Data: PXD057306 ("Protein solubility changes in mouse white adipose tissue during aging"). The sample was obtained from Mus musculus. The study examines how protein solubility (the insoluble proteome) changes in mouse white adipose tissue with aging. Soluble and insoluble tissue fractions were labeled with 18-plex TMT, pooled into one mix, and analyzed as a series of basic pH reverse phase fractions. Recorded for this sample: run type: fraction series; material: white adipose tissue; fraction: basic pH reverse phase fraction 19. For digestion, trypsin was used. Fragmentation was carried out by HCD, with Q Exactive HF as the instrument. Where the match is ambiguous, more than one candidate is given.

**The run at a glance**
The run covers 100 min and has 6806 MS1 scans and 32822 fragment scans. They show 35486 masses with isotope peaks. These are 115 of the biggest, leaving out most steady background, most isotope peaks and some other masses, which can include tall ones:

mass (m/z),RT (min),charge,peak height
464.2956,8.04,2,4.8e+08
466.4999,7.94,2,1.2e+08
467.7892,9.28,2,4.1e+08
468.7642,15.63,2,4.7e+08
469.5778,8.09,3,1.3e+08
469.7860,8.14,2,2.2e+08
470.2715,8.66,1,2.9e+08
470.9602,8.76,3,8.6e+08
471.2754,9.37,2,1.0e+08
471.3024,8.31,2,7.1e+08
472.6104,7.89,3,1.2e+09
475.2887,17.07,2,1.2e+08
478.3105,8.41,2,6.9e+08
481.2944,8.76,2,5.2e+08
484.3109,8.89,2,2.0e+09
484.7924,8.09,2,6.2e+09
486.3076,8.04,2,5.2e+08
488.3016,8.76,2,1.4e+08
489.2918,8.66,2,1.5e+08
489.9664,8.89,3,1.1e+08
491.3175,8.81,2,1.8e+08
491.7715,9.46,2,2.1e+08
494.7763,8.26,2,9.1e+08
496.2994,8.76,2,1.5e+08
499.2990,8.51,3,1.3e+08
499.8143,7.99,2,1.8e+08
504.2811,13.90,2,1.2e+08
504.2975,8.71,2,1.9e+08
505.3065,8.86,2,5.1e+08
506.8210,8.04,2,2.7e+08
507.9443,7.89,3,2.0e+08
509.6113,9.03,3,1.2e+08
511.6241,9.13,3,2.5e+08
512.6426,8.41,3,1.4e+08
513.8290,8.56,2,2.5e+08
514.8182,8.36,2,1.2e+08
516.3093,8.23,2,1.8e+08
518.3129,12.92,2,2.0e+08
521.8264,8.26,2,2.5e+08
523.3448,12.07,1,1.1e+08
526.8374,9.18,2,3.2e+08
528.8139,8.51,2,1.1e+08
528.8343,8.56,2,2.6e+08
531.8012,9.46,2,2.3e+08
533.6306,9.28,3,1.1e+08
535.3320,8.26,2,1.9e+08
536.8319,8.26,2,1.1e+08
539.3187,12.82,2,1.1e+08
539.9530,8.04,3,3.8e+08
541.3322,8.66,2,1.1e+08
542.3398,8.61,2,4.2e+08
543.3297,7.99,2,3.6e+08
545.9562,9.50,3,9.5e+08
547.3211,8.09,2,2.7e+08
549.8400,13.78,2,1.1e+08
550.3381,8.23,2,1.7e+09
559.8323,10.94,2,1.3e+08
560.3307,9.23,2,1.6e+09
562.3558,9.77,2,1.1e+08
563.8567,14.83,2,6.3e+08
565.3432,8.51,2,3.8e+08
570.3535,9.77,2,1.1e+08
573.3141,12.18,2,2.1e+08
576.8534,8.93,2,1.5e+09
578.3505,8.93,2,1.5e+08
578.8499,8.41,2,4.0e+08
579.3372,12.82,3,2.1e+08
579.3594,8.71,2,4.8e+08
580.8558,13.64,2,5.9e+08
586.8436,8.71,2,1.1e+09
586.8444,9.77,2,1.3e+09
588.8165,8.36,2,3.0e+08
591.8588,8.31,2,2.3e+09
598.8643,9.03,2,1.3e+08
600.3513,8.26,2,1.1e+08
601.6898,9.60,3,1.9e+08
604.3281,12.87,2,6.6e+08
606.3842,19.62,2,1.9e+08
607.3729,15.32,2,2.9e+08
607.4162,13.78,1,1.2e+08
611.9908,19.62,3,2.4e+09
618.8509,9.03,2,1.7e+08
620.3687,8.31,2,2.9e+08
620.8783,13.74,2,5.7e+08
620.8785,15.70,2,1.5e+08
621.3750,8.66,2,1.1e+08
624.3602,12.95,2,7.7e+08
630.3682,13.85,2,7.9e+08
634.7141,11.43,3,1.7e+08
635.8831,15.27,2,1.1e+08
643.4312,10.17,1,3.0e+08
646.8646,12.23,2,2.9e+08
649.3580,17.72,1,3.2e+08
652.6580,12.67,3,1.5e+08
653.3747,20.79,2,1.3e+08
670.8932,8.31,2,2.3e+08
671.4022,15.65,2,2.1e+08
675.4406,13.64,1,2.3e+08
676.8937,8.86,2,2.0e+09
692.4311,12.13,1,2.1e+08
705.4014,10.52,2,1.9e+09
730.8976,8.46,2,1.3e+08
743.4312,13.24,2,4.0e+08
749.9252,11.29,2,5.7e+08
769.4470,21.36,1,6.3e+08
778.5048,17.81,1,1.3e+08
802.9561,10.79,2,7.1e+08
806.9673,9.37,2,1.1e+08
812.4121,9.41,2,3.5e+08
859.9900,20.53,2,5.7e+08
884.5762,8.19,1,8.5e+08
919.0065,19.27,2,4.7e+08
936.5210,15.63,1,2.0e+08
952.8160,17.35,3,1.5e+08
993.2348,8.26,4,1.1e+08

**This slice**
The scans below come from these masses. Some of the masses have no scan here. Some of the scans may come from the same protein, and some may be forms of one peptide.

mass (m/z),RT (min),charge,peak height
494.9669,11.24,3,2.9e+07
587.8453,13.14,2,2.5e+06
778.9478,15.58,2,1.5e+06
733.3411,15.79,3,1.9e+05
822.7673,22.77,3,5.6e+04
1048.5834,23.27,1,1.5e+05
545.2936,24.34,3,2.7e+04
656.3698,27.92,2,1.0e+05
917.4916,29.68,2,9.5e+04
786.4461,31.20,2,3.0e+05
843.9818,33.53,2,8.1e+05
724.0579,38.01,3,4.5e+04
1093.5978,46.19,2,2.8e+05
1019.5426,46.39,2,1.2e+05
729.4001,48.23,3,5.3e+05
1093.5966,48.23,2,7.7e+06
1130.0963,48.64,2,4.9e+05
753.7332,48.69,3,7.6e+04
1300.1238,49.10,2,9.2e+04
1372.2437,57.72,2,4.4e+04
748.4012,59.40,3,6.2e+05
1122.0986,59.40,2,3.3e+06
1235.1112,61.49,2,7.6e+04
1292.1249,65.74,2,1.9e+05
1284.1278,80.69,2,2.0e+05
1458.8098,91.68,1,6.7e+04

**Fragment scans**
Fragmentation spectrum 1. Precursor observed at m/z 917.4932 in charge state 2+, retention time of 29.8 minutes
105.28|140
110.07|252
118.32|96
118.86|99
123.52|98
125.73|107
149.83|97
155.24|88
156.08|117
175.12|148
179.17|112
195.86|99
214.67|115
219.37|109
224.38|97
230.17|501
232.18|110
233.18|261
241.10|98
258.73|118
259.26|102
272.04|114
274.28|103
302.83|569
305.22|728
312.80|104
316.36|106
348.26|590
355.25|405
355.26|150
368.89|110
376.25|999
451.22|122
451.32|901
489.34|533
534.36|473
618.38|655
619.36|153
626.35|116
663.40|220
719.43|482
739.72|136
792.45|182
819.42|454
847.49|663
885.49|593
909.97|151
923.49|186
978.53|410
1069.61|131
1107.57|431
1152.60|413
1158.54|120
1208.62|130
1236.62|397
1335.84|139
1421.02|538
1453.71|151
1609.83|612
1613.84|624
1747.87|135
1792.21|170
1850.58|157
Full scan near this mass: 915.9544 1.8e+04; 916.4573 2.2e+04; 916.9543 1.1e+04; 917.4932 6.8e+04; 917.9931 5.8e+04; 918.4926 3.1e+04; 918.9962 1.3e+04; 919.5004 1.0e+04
Interpreted peaks:
m/z 451.32: y1
m/z 376.25: b1
m/z 489.34: b2
m/z 618.38: b3
m/z 719.43: b4
m/z 847.49: b5
m/z 978.53: b6
m/z 1107.57: b7
m/z 1236.62: b8
m/z 534.36: y2-CH4SO
m/z 663.40: y3-CH4SO
m/z 792.45: y4-CH4SO
m/z 923.49: y5-CH4SO
m/z 1152.60: y7-CH4SO
m/z 348.26: a1
m/z 1208.62: a8
m/z 885.49: precursor-CH4SO²⁺
m/z 305.22: cleaved tag
First choice: [TMTpro]-ALETQMEEM[Oxidation]K[TMTpro] [99%]
Source protein: Myosin-11 (Myh11, O08638)

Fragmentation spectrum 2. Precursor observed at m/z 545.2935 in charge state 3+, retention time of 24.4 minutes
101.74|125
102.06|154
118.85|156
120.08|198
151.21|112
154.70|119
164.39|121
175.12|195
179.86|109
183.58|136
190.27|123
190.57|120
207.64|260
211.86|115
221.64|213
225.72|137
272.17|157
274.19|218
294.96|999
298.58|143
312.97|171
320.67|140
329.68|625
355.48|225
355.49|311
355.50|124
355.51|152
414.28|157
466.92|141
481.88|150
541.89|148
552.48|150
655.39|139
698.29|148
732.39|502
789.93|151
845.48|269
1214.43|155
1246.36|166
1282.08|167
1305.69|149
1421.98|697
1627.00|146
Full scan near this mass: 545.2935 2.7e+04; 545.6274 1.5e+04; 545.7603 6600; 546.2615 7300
Interpreted peaks:
m/z 175.12: y1
m/z 274.19: y2
m/z 732.39: y6
m/z 845.48: y7
m/z 221.64: b1²⁺
m/z 329.68: b3²⁺
m/z 320.67: b3-H2O²⁺
m/z 414.28: a1
m/z 102.06: imm E
First choice: [TMTpro]-HESMISELEVR [99%]
Source protein: Myosin-11 (Myh11, O08638)

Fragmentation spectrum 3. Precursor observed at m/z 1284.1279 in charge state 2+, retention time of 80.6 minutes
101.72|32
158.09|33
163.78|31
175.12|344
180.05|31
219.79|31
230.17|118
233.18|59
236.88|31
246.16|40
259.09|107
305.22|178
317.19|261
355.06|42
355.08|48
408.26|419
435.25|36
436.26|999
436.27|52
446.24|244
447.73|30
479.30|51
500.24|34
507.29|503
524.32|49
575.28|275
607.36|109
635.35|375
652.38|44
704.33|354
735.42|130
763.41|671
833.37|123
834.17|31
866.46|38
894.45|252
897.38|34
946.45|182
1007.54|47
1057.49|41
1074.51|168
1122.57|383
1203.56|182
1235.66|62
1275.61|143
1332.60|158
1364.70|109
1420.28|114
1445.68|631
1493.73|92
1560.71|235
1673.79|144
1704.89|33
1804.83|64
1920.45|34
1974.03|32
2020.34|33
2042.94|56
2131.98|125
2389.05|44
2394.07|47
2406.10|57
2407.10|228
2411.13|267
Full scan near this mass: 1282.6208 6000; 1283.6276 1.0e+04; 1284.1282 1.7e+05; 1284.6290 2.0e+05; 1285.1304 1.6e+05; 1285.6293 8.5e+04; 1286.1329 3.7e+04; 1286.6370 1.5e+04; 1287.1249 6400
Interpreted peaks:
m/z 175.12: y1
m/z 246.16: y2
m/z 317.19: y3
m/z 446.24: y4
m/z 575.28: y5
m/z 704.33: y6
m/z 833.37: y7
m/z 946.45: y8
m/z 1074.51: y9
m/z 1203.56: y10
m/z 1332.60: y11
m/z 1445.68: y12
m/z 1560.71: y13
m/z 1673.79: y14
m/z 1804.83: y15
m/z 2131.98: y18
m/z 436.26: b1
m/z 507.29: b2
m/z 635.35: b3
m/z 763.41: b4
m/z 894.45: b5
m/z 1007.54: b6
m/z 1122.57: b7
m/z 1235.66: b8
m/z 1364.70: b9
m/z 1493.73: b10
m/z 158.09: y1-NH3
m/z 1057.49: y9-NH3
m/z 2042.94: y17-H2O
m/z 408.26: a1
m/z 479.30: a2
m/z 607.36: a3
m/z 735.42: a4
m/z 866.46: a5
m/z 1275.61: precursor-NH3²⁺
m/z 259.09: internal EE
m/z 500.24: internal LEEQ
m/z 305.22: cleaved tag
First choice: [TMTpro]-MAQQMLDLEEQLEEEEAAR [99%]
Source protein: Myosin-11 (Myh11, O08638)

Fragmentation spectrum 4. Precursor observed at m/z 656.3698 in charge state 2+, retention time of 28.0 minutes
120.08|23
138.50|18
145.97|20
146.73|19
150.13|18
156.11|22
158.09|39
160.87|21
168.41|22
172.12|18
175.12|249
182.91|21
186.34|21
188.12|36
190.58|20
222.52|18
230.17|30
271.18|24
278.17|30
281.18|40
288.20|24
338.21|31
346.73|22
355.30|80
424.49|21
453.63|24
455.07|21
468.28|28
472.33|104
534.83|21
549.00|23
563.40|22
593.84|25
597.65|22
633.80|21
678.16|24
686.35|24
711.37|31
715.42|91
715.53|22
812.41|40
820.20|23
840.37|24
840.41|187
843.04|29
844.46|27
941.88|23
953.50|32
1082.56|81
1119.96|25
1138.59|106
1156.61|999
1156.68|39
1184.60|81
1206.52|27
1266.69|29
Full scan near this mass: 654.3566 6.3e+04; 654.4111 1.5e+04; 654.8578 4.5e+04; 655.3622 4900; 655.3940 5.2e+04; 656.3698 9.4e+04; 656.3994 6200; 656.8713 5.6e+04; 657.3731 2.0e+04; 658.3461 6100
Interpreted peaks:
m/z 175.12: y1
m/z 288.20: y2
m/z 472.33: y4
m/z 715.42: y6
m/z 844.46: y7
m/z 468.28: b1
m/z 711.37: b3
m/z 840.41: b4
m/z 953.50: b5
m/z 158.09: y1-NH3
m/z 271.18: y2-NH3
m/z 812.41: a4
First choice: [TMTpro]-YENELALR [99%]

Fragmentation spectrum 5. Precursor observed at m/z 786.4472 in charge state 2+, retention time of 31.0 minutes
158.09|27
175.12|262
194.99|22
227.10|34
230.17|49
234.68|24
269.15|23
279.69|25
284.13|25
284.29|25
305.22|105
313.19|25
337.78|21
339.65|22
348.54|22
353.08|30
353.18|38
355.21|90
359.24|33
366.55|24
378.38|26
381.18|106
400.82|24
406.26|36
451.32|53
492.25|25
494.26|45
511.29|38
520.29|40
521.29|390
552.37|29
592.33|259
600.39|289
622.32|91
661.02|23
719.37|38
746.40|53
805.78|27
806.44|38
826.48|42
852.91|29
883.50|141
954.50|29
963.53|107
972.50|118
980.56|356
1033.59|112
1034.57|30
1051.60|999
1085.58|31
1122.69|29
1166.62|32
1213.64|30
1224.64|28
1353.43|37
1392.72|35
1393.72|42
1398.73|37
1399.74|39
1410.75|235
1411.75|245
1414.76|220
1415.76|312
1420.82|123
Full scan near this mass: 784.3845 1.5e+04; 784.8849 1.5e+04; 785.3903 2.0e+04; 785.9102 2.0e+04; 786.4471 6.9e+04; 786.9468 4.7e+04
Interpreted peaks:
m/z 175.12: y1
m/z 359.24: y3
m/z 600.39: y5
m/z 826.48: y7
m/z 883.50: y8
m/z 980.56: y9
m/z 1051.60: y10
m/z 1166.62: y11
m/z 406.26: b1
m/z 521.29: b2
m/z 592.33: b3
m/z 746.40: b5
m/z 972.50: b7
m/z 1085.58: b8
m/z 1213.64: b9
m/z 158.09: y1-NH3
m/z 963.53: y9-NH3
m/z 1033.59: y10-H2O
m/z 1034.57: y10-NH3
m/z 954.50: b7-H2O
m/z 227.10: internal PE
m/z 284.13: internal DAP
m/z 313.19: internal LQA
m/z 381.18: internal PGPE
m/z 494.26: internal PGPEL
m/z 622.32: internal PGPELQ
m/z 305.22: cleaved tag
First choice: [TMTpro]-TDAPGPELQALR [99%]
Source protein: Nuclear mitotic apparatus protein 1 (Numa1, E9Q7G0)

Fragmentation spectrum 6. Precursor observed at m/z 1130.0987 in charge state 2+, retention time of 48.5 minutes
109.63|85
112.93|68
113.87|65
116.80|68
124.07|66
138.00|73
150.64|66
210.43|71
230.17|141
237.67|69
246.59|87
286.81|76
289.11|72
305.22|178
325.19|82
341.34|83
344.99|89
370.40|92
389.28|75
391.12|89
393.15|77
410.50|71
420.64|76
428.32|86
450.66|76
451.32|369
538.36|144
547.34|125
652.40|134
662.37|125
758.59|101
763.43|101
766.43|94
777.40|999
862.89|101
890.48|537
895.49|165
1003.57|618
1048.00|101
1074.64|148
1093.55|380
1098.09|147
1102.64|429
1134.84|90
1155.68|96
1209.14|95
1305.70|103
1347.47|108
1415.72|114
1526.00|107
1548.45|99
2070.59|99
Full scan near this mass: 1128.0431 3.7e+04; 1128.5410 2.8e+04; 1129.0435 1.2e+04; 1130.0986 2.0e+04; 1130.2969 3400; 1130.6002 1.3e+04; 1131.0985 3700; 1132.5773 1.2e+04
Interpreted peaks:
m/z 451.32: y1
m/z 538.36: y2
m/z 652.40: y3
m/z 895.49: y5
m/z 547.34: b2
m/z 662.37: b3
m/z 777.40: b4
m/z 890.48: b5
m/z 1003.57: b6
m/z 1102.64: b7
m/z 763.43: y4-NH3
m/z 1093.55: y7-CH4SO
m/z 1305.70: y9-CH4SO
m/z 1415.72: b10-CH4SO
m/z 1074.64: a7
m/z 1098.09: precursor-CH4SO²⁺
m/z 305.22: cleaved tag
First choice: [TMTpro]-LEDDILVM[Oxidation]DDQNSK[TMTpro] [99%]
Source protein: Myosin-11 (Myh11, O08638)

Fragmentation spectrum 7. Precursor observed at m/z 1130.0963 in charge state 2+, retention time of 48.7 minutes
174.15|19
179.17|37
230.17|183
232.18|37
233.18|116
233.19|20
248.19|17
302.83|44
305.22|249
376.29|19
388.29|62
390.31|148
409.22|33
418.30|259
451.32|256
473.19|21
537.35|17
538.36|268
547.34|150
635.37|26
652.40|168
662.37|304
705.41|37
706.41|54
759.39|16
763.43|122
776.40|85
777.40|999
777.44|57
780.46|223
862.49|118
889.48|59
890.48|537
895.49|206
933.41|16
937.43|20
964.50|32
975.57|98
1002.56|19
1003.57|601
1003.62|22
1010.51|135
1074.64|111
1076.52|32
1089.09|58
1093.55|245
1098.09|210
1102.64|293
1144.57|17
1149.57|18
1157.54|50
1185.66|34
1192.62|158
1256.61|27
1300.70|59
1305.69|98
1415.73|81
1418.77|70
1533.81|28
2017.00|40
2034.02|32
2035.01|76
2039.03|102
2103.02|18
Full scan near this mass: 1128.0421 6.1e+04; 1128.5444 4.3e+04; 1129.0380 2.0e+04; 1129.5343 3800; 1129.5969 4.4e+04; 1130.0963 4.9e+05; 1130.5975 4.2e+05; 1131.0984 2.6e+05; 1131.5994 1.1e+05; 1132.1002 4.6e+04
The same precursor as scan 6 and at about the same time. The peaks in common include scan 6's b4, b5, b6, b7, y1, y2, y3 and y5.
Interpreted peaks:
m/z 451.32: y1
m/z 538.36: y2
m/z 652.40: y3
m/z 780.46: y4
m/z 895.49: y5
m/z 1010.51: y6
m/z 1157.54: y7
m/z 1256.61: y8
m/z 418.30: b1
m/z 547.34: b2
m/z 662.37: b3
m/z 777.40: b4
m/z 890.48: b5
m/z 1003.57: b6
m/z 1102.64: b7
m/z 635.37: y3-NH3
m/z 763.43: y4-NH3
m/z 1093.55: y7-CH4SO
m/z 1192.62: y8-CH4SO
m/z 759.39: b4-H2O
m/z 1300.70: b9-CH4SO
m/z 1415.73: b10-CH4SO
m/z 390.31: a1
m/z 862.49: a5
m/z 975.57: a6
m/z 1074.64: a7
m/z 1098.09: precursor-CH4SO²⁺
m/z 473.19: internal EDDI
m/z 305.22: cleaved tag
First choice: [TMTpro]-LEDDILVM[Oxidation]DDQNSK[TMTpro] [99%]
Source protein: Myosin-11 (Myh11, O08638)

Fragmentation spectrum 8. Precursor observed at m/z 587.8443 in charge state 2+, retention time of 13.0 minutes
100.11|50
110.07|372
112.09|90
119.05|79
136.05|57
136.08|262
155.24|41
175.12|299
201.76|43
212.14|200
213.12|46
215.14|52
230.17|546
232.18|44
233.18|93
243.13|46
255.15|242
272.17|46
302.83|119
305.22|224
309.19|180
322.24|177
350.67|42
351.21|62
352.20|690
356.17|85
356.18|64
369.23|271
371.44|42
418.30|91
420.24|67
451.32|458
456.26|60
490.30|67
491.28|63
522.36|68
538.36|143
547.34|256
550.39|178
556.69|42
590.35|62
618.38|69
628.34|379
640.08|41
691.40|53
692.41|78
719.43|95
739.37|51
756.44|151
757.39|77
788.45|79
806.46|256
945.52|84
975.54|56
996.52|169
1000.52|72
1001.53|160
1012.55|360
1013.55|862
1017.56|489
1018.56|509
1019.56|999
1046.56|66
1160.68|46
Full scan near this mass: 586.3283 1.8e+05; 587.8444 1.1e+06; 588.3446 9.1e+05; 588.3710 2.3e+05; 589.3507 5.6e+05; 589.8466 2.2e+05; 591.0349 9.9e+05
Interpreted peaks:
m/z 175.12: y1
m/z 272.17: y2
m/z 369.23: y3
m/z 456.26: y4
m/z 628.34: y6
m/z 757.39: y7
m/z 418.30: b1
m/z 547.34: b2
m/z 618.38: b3
m/z 719.43: b4
m/z 806.46: b5
m/z 255.15: y2-NH3
m/z 351.21: y3-H2O
m/z 352.20: y3-NH3
m/z 788.45: b5-H2O
m/z 112.09: imm R-NH3
m/z 305.22: cleaved tag
First choice: [TMTpro]-LEATSPPR [99%]
Source protein: Phospholipid transfer protein (Pltp, P55065)

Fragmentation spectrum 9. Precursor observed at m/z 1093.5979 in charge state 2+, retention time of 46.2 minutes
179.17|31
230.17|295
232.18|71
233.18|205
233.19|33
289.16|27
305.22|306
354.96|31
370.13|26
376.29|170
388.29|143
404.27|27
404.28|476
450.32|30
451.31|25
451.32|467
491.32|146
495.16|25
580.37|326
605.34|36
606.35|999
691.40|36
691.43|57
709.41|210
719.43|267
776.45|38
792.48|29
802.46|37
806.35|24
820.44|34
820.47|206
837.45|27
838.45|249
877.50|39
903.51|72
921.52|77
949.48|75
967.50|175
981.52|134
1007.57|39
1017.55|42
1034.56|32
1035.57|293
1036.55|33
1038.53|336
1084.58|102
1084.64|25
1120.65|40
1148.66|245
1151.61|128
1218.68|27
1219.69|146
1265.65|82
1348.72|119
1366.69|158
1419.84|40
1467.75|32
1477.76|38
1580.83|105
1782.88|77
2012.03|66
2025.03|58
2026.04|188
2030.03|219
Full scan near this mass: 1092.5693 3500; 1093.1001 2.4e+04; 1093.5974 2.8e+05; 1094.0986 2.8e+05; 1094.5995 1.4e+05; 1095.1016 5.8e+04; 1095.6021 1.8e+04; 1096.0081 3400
Interpreted peaks:
m/z 451.32: y1
m/z 580.37: y2
m/z 709.41: y3
m/z 838.45: y4
m/z 967.50: y5
m/z 1038.53: y6
m/z 1151.61: y7
m/z 1366.69: y9
m/z 1467.75: y10
m/z 1580.83: y11
m/z 1782.88: y13
m/z 404.28: b1
m/z 491.32: b2
m/z 606.35: b3
m/z 719.43: b4
m/z 820.47: b5
m/z 921.52: b6
m/z 1035.57: b7
m/z 1148.66: b8
m/z 1219.69: b9
m/z 691.40: y3-H2O
m/z 820.44: y4-H2O
m/z 949.48: y5-H2O
m/z 802.46: b5-H2O
m/z 903.51: b6-H2O
m/z 1017.55: b7-H2O
m/z 376.29: a1
m/z 691.43: a4
m/z 792.48: a5
m/z 1007.57: a7
m/z 1084.58: precursor-H2O²⁺
m/z 305.22: cleaved tag
First choice: [TMTpro]-VSDLTTNLAEEEEK[TMTpro] [99%]
Source protein: Myosin-11 (Myh11, O08638)

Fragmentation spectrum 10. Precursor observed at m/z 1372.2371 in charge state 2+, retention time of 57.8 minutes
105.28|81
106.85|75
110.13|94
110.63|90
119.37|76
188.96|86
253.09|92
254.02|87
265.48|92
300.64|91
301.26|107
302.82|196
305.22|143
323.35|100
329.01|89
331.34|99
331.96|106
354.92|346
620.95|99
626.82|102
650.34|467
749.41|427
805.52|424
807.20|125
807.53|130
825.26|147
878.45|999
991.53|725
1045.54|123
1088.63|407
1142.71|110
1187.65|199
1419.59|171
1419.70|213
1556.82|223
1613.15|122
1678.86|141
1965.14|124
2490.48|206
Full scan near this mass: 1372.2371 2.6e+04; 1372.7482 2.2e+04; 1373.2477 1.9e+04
Interpreted peaks:
m/z 805.52: y5
m/z 1088.63: y8
m/z 1556.82: y14
m/z 650.34: b3
m/z 749.41: b4
m/z 878.45: b5
m/z 991.53: b6
m/z 1187.65: b8
m/z 305.22: cleaved tag
First choice: [TMTpro]-ESEVELPVPGAGADGPEPGLSK[TMTpro] [90%]
Source protein: RNA binding protein fox-1 homolog 2 (Rbfox2, Q8BP71)

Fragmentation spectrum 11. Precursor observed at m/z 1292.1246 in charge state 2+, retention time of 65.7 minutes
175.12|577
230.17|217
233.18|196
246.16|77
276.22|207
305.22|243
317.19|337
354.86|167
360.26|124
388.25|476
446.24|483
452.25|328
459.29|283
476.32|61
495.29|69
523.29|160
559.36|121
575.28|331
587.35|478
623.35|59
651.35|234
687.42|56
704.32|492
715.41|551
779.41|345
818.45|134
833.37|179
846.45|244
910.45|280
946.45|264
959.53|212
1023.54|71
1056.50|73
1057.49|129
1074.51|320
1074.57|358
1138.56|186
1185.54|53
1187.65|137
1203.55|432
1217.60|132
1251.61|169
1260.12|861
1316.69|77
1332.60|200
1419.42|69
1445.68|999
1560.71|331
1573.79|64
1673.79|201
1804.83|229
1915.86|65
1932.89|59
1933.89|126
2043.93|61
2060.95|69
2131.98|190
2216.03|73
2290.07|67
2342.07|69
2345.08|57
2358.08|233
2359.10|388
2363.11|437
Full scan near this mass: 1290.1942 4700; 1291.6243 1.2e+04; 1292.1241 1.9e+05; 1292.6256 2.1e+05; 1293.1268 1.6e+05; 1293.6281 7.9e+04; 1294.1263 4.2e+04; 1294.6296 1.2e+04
Compared with scan 3, the neutral mass is about 15.99 Da heavier. Shared peaks include scan 3's y9, y10, y11, y12, y13, y14, y15 and y18. Moved by the same mass: that scan's b1 to 452.25, b2 to 523.29, b3 to 651.35, b4 to 779.41, b5 to 910.45.
Interpreted peaks:
m/z 175.12: y1
m/z 246.16: y2
m/z 317.19: y3
m/z 446.24: y4
m/z 575.28: y5
m/z 704.32: y6
m/z 833.37: y7
m/z 946.45: y8
m/z 1074.51: y9
m/z 1203.55: y10
m/z 1332.60: y11
m/z 1445.68: y12
m/z 1560.71: y13
m/z 1673.79: y14
m/z 1804.83: y15
m/z 1932.89: y16
m/z 2060.95: y17
m/z 2131.98: y18
m/z 452.25: b1
m/z 523.29: b2
m/z 651.35: b3
m/z 779.41: b4
m/z 910.45: b5
m/z 1023.54: b6
m/z 1138.56: b7
m/z 1056.50: y9-H2O
m/z 1057.49: y9-NH3
m/z 1185.54: y10-H2O
m/z 1915.86: y16-NH3
m/z 2043.93: y17-NH3
m/z 459.29: b2-CH4SO
m/z 587.35: b3-CH4SO
m/z 715.41: b4-CH4SO
m/z 846.45: b5-CH4SO
m/z 959.53: b6-CH4SO
m/z 1074.57: b7-CH4SO
m/z 1187.65: b8-CH4SO
m/z 1316.69: b9-CH4SO
m/z 1573.79: b11-CH4SO
m/z 495.29: a2
m/z 623.35: a3
m/z 1260.12: precursor-CH4SO²⁺
m/z 305.22: cleaved tag
m/z 1933.89: y16 13C
First choice: [TMTpro]-M[Oxidation]AQQMLDLEEQLEEEEAAR [99%]
Source protein: Myosin-11 (Myh11, O08638)

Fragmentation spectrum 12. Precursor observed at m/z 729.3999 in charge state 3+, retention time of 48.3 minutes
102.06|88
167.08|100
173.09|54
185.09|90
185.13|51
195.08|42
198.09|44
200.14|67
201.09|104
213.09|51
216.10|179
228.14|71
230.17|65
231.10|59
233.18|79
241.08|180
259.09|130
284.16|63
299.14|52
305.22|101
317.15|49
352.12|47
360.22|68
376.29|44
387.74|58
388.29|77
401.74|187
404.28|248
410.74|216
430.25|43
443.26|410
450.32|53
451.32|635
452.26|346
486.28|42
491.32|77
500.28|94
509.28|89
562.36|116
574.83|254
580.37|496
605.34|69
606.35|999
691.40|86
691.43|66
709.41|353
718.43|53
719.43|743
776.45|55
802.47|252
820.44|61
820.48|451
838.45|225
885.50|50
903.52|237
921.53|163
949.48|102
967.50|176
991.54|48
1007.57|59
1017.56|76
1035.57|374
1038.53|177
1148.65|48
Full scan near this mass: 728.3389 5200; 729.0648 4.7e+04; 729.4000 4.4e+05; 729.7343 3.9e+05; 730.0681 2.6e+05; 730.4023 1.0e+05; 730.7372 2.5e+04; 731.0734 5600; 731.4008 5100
Same neutral mass as scan 9, in a different charge state, but 2 min later. The peaks in common include that scan's b7, b8, y1, y2, y3, y4, y5 and y6.
Interpreted peaks:
m/z 451.32: y1
m/z 580.37: y2
m/z 709.41: y3
m/z 838.45: y4
m/z 967.50: y5
m/z 1038.53: y6
m/z 404.28: b1
m/z 491.32: b2
m/z 606.35: b3
m/z 719.43: b4
m/z 820.48: b5
m/z 921.53: b6
m/z 1035.57: b7
m/z 1148.65: b8
m/z 562.36: y2-H2O
m/z 691.40: y3-H2O
m/z 820.44: y4-H2O
m/z 949.48: y5-H2O
m/z 802.47: b5-H2O
m/z 903.52: b6-H2O
m/z 1017.56: b7-H2O
m/z 376.29: a1
m/z 691.43: a4
m/z 1007.57: a7
m/z 173.09: internal AE-CO
m/z 185.13: internal LA
m/z 198.09: internal TN-H2O
m/z 200.14: internal NL-CO
m/z 201.09: internal AE
m/z 216.10: internal TN
m/z 228.14: internal NL
m/z 231.10: internal EE-CO
m/z 241.08: internal EE-H2O
m/z 259.09: internal EE
m/z 299.14: internal TTN-H2O
m/z 317.15: internal TTN
m/z 102.06: imm E
m/z 305.22: cleaved tag
First choice: [TMTpro]-VSDLTTNLAEEEEK[TMTpro] [99%]
Source protein: Myosin-11 (Myh11, O08638)

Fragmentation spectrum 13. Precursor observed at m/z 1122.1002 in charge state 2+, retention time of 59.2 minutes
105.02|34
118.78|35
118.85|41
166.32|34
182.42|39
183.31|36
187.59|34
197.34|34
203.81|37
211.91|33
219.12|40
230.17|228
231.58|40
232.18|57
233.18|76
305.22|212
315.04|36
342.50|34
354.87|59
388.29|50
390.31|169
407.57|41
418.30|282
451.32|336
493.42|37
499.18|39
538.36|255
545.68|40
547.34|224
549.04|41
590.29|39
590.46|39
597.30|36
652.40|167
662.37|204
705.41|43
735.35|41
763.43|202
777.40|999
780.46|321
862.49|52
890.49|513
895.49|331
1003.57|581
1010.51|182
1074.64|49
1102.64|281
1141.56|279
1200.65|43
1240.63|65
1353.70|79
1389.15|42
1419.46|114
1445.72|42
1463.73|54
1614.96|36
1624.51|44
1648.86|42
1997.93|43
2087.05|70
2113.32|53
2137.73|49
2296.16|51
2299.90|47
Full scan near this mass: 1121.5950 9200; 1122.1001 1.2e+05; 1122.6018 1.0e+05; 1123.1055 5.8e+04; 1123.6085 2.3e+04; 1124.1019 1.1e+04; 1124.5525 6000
Against scan 7, the neutral mass is about 15.99 Da lighter. Shared peaks include that scan's b6, b7, y1, y2, y3, y4, y5 and y6. Shifted by that mass: that scan's y7 to 1141.56, y8 to 1240.63.
Interpreted peaks:
m/z 451.32: y1
m/z 538.36: y2
m/z 652.40: y3
m/z 780.46: y4
m/z 895.49: y5
m/z 1010.51: y6
m/z 1141.56: y7
m/z 1240.63: y8
m/z 1353.70: y9
m/z 418.30: b1
m/z 547.34: b2
m/z 662.37: b3
m/z 777.40: b4
m/z 890.49: b5
m/z 1003.57: b6
m/z 1102.64: b7
m/z 1463.73: b10
m/z 763.43: y4-NH3
m/z 1445.72: b10-H2O
m/z 390.31: a1
m/z 862.49: a5
m/z 1074.64: a7
m/z 305.22: cleaved tag
First choice: [TMTpro]-LEDDILVMDDQNSK[TMTpro] [99%]
Source protein: Myosin-11 (Myh11, O08638)

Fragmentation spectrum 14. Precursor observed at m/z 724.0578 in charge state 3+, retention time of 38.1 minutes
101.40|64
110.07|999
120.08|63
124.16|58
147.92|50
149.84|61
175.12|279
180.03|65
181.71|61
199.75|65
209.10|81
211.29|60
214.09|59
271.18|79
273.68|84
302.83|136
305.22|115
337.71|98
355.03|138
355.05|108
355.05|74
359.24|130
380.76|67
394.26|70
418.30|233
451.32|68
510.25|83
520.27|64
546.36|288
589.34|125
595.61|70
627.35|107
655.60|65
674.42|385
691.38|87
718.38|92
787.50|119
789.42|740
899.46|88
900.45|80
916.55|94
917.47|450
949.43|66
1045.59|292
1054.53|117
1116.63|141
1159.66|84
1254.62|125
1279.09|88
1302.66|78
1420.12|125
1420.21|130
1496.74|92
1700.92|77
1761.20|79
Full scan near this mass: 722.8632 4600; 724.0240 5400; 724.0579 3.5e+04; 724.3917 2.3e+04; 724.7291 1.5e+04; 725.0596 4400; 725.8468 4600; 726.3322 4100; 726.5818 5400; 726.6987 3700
Interpreted peaks:
m/z 175.12: y1
m/z 359.24: y3
m/z 589.34: y5
m/z 718.38: y6
m/z 789.42: y7
m/z 917.47: y8
m/z 1054.53: y9
m/z 1254.62: y11
m/z 1496.74: y13
m/z 418.30: b1
m/z 546.36: b2
m/z 674.42: b3
m/z 787.50: b4
m/z 916.55: b5
m/z 1045.59: b6
m/z 1116.63: b7
m/z 627.35: b8²⁺
m/z 691.38: b9²⁺
m/z 271.18: y2-NH3
m/z 899.46: y8-H2O
m/z 900.45: y8-NH3
m/z 209.10: internal AH
m/z 110.07: imm H
m/z 305.22: cleaved tag
First choice: [TMTpro]-IQQLEEAHQAETEALR [99%]
Source protein: Nuclear mitotic apparatus protein 1 (Numa1, E9Q7G0)

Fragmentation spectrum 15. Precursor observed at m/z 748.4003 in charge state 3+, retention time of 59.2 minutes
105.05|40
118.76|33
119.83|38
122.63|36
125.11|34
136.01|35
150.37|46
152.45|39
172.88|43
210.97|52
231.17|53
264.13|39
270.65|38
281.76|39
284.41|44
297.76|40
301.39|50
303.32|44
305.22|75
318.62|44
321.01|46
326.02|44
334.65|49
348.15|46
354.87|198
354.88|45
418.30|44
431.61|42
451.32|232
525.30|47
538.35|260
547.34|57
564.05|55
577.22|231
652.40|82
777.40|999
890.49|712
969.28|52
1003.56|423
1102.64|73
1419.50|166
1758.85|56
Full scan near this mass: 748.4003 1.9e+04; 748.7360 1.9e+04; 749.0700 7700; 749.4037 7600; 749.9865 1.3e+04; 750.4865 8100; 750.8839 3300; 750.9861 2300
The same neutral mass as scan 13, at another charge and at about the same time. Recurring here: scan 13's b2, b4, b5, b6, b7, y1, y2 and y3.
Interpreted peaks:
m/z 451.32: y1
m/z 538.35: y2
m/z 652.40: y3
m/z 418.30: b1
m/z 547.34: b2
m/z 777.40: b4
m/z 890.49: b5
m/z 1003.56: b6
m/z 1102.64: b7
m/z 305.22: cleaved tag
First choice: [TMTpro]-LEDDILVMDDQNSK[TMTpro] [99%]
Source protein: Myosin-11 (Myh11, O08638)

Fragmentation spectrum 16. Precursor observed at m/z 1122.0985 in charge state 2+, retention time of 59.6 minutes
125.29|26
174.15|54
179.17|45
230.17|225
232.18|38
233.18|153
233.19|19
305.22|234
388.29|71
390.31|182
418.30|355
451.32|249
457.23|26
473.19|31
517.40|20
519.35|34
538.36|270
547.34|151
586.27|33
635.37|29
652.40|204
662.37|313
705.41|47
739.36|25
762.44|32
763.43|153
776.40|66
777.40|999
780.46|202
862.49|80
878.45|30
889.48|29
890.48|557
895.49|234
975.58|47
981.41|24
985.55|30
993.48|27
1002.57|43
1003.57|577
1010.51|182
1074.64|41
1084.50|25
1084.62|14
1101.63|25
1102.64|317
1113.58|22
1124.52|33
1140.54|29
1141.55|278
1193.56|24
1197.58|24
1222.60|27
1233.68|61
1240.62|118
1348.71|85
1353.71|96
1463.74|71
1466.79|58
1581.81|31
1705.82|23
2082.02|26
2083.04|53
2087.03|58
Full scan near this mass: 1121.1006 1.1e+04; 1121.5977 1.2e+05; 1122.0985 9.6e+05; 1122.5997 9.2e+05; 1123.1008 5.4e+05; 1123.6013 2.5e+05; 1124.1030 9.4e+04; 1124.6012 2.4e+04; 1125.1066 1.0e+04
Same neutral mass as scan 15, at another charge and at about the same time. The peaks in common include scan 15's b2, b4, b5, b6, b7, y1, y2 and y3.
Interpreted peaks:
m/z 451.32: y1
m/z 538.36: y2
m/z 652.40: y3
m/z 780.46: y4
m/z 895.49: y5
m/z 1010.51: y6
m/z 1141.55: y7
m/z 1240.62: y8
m/z 1353.71: y9
m/z 1466.79: y10
m/z 418.30: b1
m/z 547.34: b2
m/z 662.37: b3
m/z 777.40: b4
m/z 890.48: b5
m/z 1003.57: b6
m/z 1102.64: b7
m/z 1233.68: b8
m/z 1348.71: b9
m/z 1463.74: b10
m/z 635.37: y3-NH3
m/z 762.44: y4-H2O
m/z 763.43: y4-NH3
m/z 878.45: y5-NH3
m/z 993.48: y6-NH3
m/z 1124.52: y7-NH3
m/z 985.55: b6-H2O
m/z 1084.62: b7-H2O
m/z 390.31: a1
m/z 519.35: a2
m/z 862.49: a5
m/z 975.58: a6
m/z 1074.64: a7
m/z 1113.58: precursor-NH3²⁺
m/z 457.23: internal DDIL
m/z 473.19: internal EDDI
m/z 305.22: cleaved tag
First choice: [TMTpro]-LEDDILVMDDQNSK[TMTpro] [99%]
Source protein: Myosin-11 (Myh11, O08638)

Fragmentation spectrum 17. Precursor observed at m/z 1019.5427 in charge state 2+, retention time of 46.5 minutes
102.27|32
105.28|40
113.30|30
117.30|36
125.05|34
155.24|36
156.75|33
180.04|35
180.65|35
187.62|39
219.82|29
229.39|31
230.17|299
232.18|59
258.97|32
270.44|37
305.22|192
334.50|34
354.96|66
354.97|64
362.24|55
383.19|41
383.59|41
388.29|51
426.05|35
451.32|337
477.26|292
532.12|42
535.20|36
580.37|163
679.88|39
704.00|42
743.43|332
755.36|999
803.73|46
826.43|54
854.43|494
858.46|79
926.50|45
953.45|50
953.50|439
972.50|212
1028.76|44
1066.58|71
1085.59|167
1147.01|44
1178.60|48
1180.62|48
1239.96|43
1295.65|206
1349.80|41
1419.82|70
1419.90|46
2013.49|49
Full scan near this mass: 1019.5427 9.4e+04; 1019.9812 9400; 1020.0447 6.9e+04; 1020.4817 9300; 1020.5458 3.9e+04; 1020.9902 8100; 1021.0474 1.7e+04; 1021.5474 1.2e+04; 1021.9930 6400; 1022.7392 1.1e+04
Interpreted peaks:
m/z 451.32: y1
m/z 580.37: y2
m/z 743.43: y3
m/z 858.46: y4
m/z 972.50: y5
m/z 1085.59: y6
m/z 362.24: b1
m/z 477.26: b2
m/z 755.36: b4
m/z 854.43: b5
m/z 953.50: b6
m/z 1066.58: b7
m/z 1180.62: b8
m/z 1295.65: b9
m/z 826.43: a5
m/z 305.22: cleaved tag
First choice: [TMTpro]-GDYDVVINDYEK[TMTpro] [99%]
Source protein: Exocyst complex component 2 (Exoc2, Q9D4H1)

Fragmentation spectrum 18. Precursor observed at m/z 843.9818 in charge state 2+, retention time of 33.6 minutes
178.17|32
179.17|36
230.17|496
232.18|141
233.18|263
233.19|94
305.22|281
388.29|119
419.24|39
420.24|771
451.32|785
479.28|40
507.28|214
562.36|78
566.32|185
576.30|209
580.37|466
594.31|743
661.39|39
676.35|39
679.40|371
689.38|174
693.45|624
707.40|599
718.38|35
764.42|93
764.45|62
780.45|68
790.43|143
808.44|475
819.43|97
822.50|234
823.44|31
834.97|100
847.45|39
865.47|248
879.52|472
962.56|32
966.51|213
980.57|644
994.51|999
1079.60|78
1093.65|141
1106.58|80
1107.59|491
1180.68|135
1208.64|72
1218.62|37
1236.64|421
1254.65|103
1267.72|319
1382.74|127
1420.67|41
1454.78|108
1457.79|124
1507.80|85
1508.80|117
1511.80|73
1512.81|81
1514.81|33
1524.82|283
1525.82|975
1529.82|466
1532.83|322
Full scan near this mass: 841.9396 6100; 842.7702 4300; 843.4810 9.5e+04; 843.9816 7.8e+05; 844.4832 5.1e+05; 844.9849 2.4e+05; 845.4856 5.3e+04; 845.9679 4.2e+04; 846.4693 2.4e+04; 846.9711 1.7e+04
Interpreted peaks:
m/z 451.32: y1
m/z 580.37: y2
m/z 693.45: y3
m/z 822.50: y4
m/z 879.52: y5
m/z 980.57: y6
m/z 1093.65: y7
m/z 1180.68: y8
m/z 1267.72: y9
m/z 420.24: b1
m/z 507.28: b2
m/z 594.31: b3
m/z 707.40: b4
m/z 808.44: b5
m/z 865.47: b6
m/z 994.51: b7
m/z 1107.59: b8
m/z 1236.64: b9
m/z 562.36: y2-H2O
m/z 962.56: y6-H2O
m/z 576.30: b3-H2O
m/z 689.38: b4-H2O
m/z 790.43: b5-H2O
m/z 847.45: b6-H2O
m/z 1218.62: b9-H2O
m/z 479.28: a2
m/z 566.32: a3
m/z 679.40: a4
m/z 780.45: a5
m/z 966.51: a7
m/z 1079.60: a8
m/z 1208.64: a9
m/z 834.97: precursor-H2O²⁺
m/z 305.22: cleaved tag
First choice: [TMTpro]-DSSITGELEK[TMTpro] [99%]
Source protein: Myosin-11 (Myh11, O08638)

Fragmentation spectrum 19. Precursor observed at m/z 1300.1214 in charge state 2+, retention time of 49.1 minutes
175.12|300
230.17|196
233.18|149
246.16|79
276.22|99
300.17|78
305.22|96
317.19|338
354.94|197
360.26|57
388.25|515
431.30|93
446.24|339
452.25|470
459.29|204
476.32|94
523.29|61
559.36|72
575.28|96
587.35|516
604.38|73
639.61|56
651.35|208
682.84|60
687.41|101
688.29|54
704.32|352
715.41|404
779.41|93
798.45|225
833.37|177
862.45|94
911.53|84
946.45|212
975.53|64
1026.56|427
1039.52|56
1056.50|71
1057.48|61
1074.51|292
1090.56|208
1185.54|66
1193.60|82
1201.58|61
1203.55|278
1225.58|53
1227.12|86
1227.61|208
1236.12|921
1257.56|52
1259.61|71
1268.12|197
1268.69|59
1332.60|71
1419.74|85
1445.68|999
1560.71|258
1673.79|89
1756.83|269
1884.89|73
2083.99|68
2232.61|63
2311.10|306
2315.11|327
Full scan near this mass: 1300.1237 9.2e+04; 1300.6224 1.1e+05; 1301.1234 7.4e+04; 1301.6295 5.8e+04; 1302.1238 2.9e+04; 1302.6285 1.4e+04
Relative to scan 11, this peptide measures about 15.99 Da heavier. Shared peaks include scan 11's y7, y8, y9, y10, y11, y12, y13 and y14. Moved by the same mass: that scan's b6 to 1039.52.
Interpreted peaks:
m/z 175.12: y1
m/z 246.16: y2
m/z 317.19: y3
m/z 446.24: y4
m/z 575.28: y5
m/z 704.32: y6
m/z 833.37: y7
m/z 946.45: y8
m/z 1074.51: y9
m/z 1203.55: y10
m/z 1332.60: y11
m/z 1445.68: y12
m/z 1560.71: y13
m/z 1673.79: y14
m/z 452.25: b1
m/z 523.29: b2
m/z 651.35: b3
m/z 779.41: b4
m/z 1039.52: b6
m/z 300.17: y3-NH3
m/z 1056.50: y9-H2O
m/z 1057.48: y9-NH3
m/z 1185.54: y10-H2O
m/z 1756.83: y15-CH4SO
m/z 1884.89: y16-CH4SO
m/z 2083.99: y18-CH4SO
m/z 459.29: b2-CH4SO
m/z 587.35: b3-CH4SO
m/z 715.41: b4-CH4SO
m/z 862.45: b5-CH4SO
m/z 975.53: b6-CH4SO
m/z 1090.56: b7-CH4SO
m/z 1268.12: precursor-CH4SO²⁺
m/z 305.22: cleaved tag
First choice: [TMTpro]-M[Oxidation]AQQM[Oxidation]LDLEEQLEEEEAAR [99%]
Source protein: Myosin-11 (Myh11, O08638)

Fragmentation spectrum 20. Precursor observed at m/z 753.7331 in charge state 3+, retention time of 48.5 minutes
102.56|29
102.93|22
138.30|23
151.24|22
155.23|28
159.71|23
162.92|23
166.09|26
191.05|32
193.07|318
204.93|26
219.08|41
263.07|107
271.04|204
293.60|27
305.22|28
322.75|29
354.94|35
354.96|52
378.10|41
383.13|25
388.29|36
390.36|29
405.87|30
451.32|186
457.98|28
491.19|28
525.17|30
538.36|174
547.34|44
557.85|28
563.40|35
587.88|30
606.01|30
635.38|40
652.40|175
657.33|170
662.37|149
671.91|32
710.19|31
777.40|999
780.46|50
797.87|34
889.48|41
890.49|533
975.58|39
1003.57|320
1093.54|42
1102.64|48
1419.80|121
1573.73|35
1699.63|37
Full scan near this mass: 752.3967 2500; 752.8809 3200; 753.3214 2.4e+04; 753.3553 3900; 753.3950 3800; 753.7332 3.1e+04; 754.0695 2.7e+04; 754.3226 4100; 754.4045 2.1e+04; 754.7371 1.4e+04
The same neutral mass as scan 7, in a different charge state and at about the same time. The peaks in common include scan 7's b4, b5, b6, b7, y1, y2, y3 and y4.
Interpreted peaks:
m/z 451.32: y1
m/z 538.36: y2
m/z 652.40: y3
m/z 780.46: y4
m/z 547.34: b2
m/z 662.37: b3
m/z 777.40: b4
m/z 890.49: b5
m/z 1003.57: b6
m/z 1102.64: b7
m/z 635.38: y3-NH3
m/z 1093.54: y7-CH4SO
m/z 975.58: a6
m/z 263.07: internal M[Oxidation]D
m/z 378.10: internal M[Oxidation]DD
m/z 305.22: cleaved tag
First choice: [TMTpro]-LEDDILVM[Oxidation]DDQNSK[TMTpro] [99%]
Source protein: Myosin-11 (Myh11, O08638)

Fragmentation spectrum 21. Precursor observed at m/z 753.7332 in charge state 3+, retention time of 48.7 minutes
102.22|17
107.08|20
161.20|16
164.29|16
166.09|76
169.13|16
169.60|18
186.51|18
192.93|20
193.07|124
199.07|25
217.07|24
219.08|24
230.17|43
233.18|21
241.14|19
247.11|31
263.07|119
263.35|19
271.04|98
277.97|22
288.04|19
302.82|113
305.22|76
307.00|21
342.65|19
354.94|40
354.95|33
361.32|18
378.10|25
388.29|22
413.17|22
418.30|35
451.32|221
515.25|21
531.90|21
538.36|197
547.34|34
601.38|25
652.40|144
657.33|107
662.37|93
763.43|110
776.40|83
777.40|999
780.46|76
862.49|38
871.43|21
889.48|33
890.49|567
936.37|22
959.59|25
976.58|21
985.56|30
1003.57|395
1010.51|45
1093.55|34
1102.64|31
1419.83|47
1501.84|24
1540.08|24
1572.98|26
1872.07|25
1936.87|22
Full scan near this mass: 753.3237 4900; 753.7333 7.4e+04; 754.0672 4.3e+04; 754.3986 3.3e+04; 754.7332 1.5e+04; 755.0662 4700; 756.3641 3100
The same neutral mass as scan 7, in a different charge state and at about the same time. The peaks in common include that scan's b5, b6, b7, y1, y2, y3, y4 and y6.
Interpreted peaks:
m/z 451.32: y1
m/z 538.36: y2
m/z 652.40: y3
m/z 780.46: y4
m/z 1010.51: y6
m/z 418.30: b1
m/z 547.34: b2
m/z 662.37: b3
m/z 777.40: b4
m/z 890.49: b5
m/z 1003.57: b6
m/z 1102.64: b7
m/z 763.43: y4-NH3
m/z 1093.55: y7-CH4SO
m/z 985.56: b6-H2O
m/z 862.49: a5
m/z 247.11: internal VM[Oxidation]
m/z 263.07: internal M[Oxidation]D
m/z 378.10: internal M[Oxidation]DD
m/z 305.22: cleaved tag
First choice: [TMTpro]-LEDDILVM[Oxidation]DDQNSK[TMTpro] [99%]
Source protein: Myosin-11 (Myh11, O08638)

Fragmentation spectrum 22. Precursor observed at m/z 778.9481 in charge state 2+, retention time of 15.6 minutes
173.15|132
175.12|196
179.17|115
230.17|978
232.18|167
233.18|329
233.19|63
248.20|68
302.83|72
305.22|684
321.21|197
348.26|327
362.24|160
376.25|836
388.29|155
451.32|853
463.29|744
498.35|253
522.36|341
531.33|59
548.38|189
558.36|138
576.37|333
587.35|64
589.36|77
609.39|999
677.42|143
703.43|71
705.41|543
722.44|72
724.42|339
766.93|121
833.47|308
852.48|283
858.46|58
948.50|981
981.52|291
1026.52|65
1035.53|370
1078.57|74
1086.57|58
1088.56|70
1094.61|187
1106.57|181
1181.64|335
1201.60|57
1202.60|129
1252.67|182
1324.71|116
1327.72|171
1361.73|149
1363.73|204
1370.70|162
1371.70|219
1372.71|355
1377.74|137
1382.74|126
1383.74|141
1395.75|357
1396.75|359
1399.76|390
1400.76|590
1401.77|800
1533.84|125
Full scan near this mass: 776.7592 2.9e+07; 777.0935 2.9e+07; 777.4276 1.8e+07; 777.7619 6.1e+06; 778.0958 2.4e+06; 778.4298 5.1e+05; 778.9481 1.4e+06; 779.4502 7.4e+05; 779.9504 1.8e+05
Interpreted peaks:
m/z 451.32: y1
m/z 522.36: y2
m/z 609.39: y3
m/z 724.42: y4
m/z 852.48: y5
m/z 981.52: y6
m/z 1094.61: y7
m/z 1181.64: y8
m/z 376.25: b1
m/z 463.29: b2
m/z 576.37: b3
m/z 705.41: b4
m/z 833.47: b5
m/z 948.50: b6
m/z 1035.53: b7
m/z 1106.57: b8
m/z 558.36: b3-H2O
m/z 1088.56: b8-H2O
m/z 348.26: a1
m/z 548.38: a3
m/z 677.42: a4
m/z 1078.57: a8
m/z 305.22: cleaved tag
First choice: [TMTpro]-ASLEQDSAK[TMTpro] [99%]
Source protein: Early endosome antigen 1 (Eea1, Q8BL66)

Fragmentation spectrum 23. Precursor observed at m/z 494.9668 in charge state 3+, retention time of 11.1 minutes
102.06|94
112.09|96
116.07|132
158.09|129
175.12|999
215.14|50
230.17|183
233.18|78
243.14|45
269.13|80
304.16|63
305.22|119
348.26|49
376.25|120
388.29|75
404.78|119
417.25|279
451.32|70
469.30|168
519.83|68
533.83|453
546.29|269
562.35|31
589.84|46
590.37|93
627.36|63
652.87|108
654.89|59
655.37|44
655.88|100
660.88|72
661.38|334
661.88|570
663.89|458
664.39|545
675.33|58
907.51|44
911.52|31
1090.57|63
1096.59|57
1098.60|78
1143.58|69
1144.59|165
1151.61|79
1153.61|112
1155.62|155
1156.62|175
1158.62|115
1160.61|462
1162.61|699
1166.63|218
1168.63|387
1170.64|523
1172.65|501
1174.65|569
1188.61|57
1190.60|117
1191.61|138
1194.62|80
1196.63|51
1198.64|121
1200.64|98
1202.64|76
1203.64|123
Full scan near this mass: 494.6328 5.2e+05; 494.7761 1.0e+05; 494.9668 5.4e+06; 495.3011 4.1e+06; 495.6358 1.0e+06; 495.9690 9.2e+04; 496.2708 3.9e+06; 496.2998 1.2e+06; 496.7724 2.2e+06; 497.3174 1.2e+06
Interpreted peaks:
m/z 175.12: y1
m/z 304.16: y2
m/z 417.25: y3
m/z 546.29: y4
m/z 675.33: y5
m/z 376.25: b1
m/z 404.78: b2²⁺
m/z 469.30: b3²⁺
m/z 533.83: b4²⁺
m/z 590.37: b5²⁺
m/z 654.89: b6²⁺
m/z 158.09: y1-NH3
m/z 348.26: a1
m/z 102.06: imm E
m/z 112.09: imm R-NH3
m/z 305.22: cleaved tag
First choice: [TMTpro]-AK[TMTpro]EELER [95%]
Source protein: Myosin-11 (Myh11, O08638) (or a close relative)

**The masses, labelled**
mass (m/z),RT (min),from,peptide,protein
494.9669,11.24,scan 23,[TMTpro]-AK[TMTpro]EELER,Myh11 (or a close relative)
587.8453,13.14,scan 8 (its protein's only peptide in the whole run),[TMTpro]-LEATSPPR,Pltp (rests on one peptide)
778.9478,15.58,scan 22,[TMTpro]-ASLEQDSAK[TMTpro],Eea1
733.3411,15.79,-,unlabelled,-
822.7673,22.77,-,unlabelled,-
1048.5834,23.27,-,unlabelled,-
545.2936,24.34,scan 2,[TMTpro]-HESMISELEVR,Myh11
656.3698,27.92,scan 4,[TMTpro]-YENELALR,-
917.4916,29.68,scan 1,[TMTpro]-ALETQMEEM[Oxidation]K[TMTpro],Myh11
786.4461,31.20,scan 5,[TMTpro]-TDAPGPELQALR,Numa1
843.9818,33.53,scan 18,[TMTpro]-DSSITGELEK[TMTpro],Myh11
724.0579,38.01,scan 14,[TMTpro]-IQQLEEAHQAETEALR,Numa1
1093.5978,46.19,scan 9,[TMTpro]-VSDLTTNLAEEEEK[TMTpro],Myh11
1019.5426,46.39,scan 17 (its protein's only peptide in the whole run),[TMTpro]-GDYDVVINDYEK[TMTpro],Exoc2 (rests on one peptide)
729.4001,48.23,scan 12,[TMTpro]-VSDLTTNLAEEEEK[TMTpro],Myh11
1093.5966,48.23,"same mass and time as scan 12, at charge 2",[TMTpro]-VSDLTTNLAEEEEK[TMTpro],Myh11
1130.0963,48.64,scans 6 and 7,[TMTpro]-LEDDILVM[Oxidation]DDQNSK[TMTpro],Myh11
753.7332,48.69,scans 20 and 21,[TMTpro]-LEDDILVM[Oxidation]DDQNSK[TMTpro],Myh11
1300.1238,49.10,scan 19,[TMTpro]-M[Oxidation]AQQM[Oxidation]LDLEEQLEEEEAAR,Myh11
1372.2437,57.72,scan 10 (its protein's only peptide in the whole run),[TMTpro]-ESEVELPVPGAGADGPEPGLSK[TMTpro],Rbfox2 (rests on one peptide)
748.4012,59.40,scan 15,[TMTpro]-LEDDILVMDDQNSK[TMTpro],Myh11
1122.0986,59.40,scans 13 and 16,[TMTpro]-LEDDILVMDDQNSK[TMTpro],Myh11
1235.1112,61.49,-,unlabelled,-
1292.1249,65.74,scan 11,[TMTpro]-M[Oxidation]AQQMLDLEEQLEEEEAAR,Myh11
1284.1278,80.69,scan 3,[TMTpro]-MAQQMLDLEEQLEEEEAAR,Myh11
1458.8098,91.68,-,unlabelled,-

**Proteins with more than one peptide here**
- Scans 1, 2, 3, 6, 7, 9, 11, 12, 13, 15, 16, 18, 19, 20, 21 and 23: 7 peptides of Myosin-11 (Myh11, O08638). These scans cover residues 207-216, 948-966, 983-996, 1008-1021, 1032-1042, 1498-1504 and 1536-1545 of its 1972 residues. 1 of the peptides could also come from a close relative.
- Scans 5 and 14: 2 peptides of Nuclear mitotic apparatus protein 1 (Numa1, E9Q7G0). These scans cover residues 765-780 and 1111-1122 of its 2094 residues.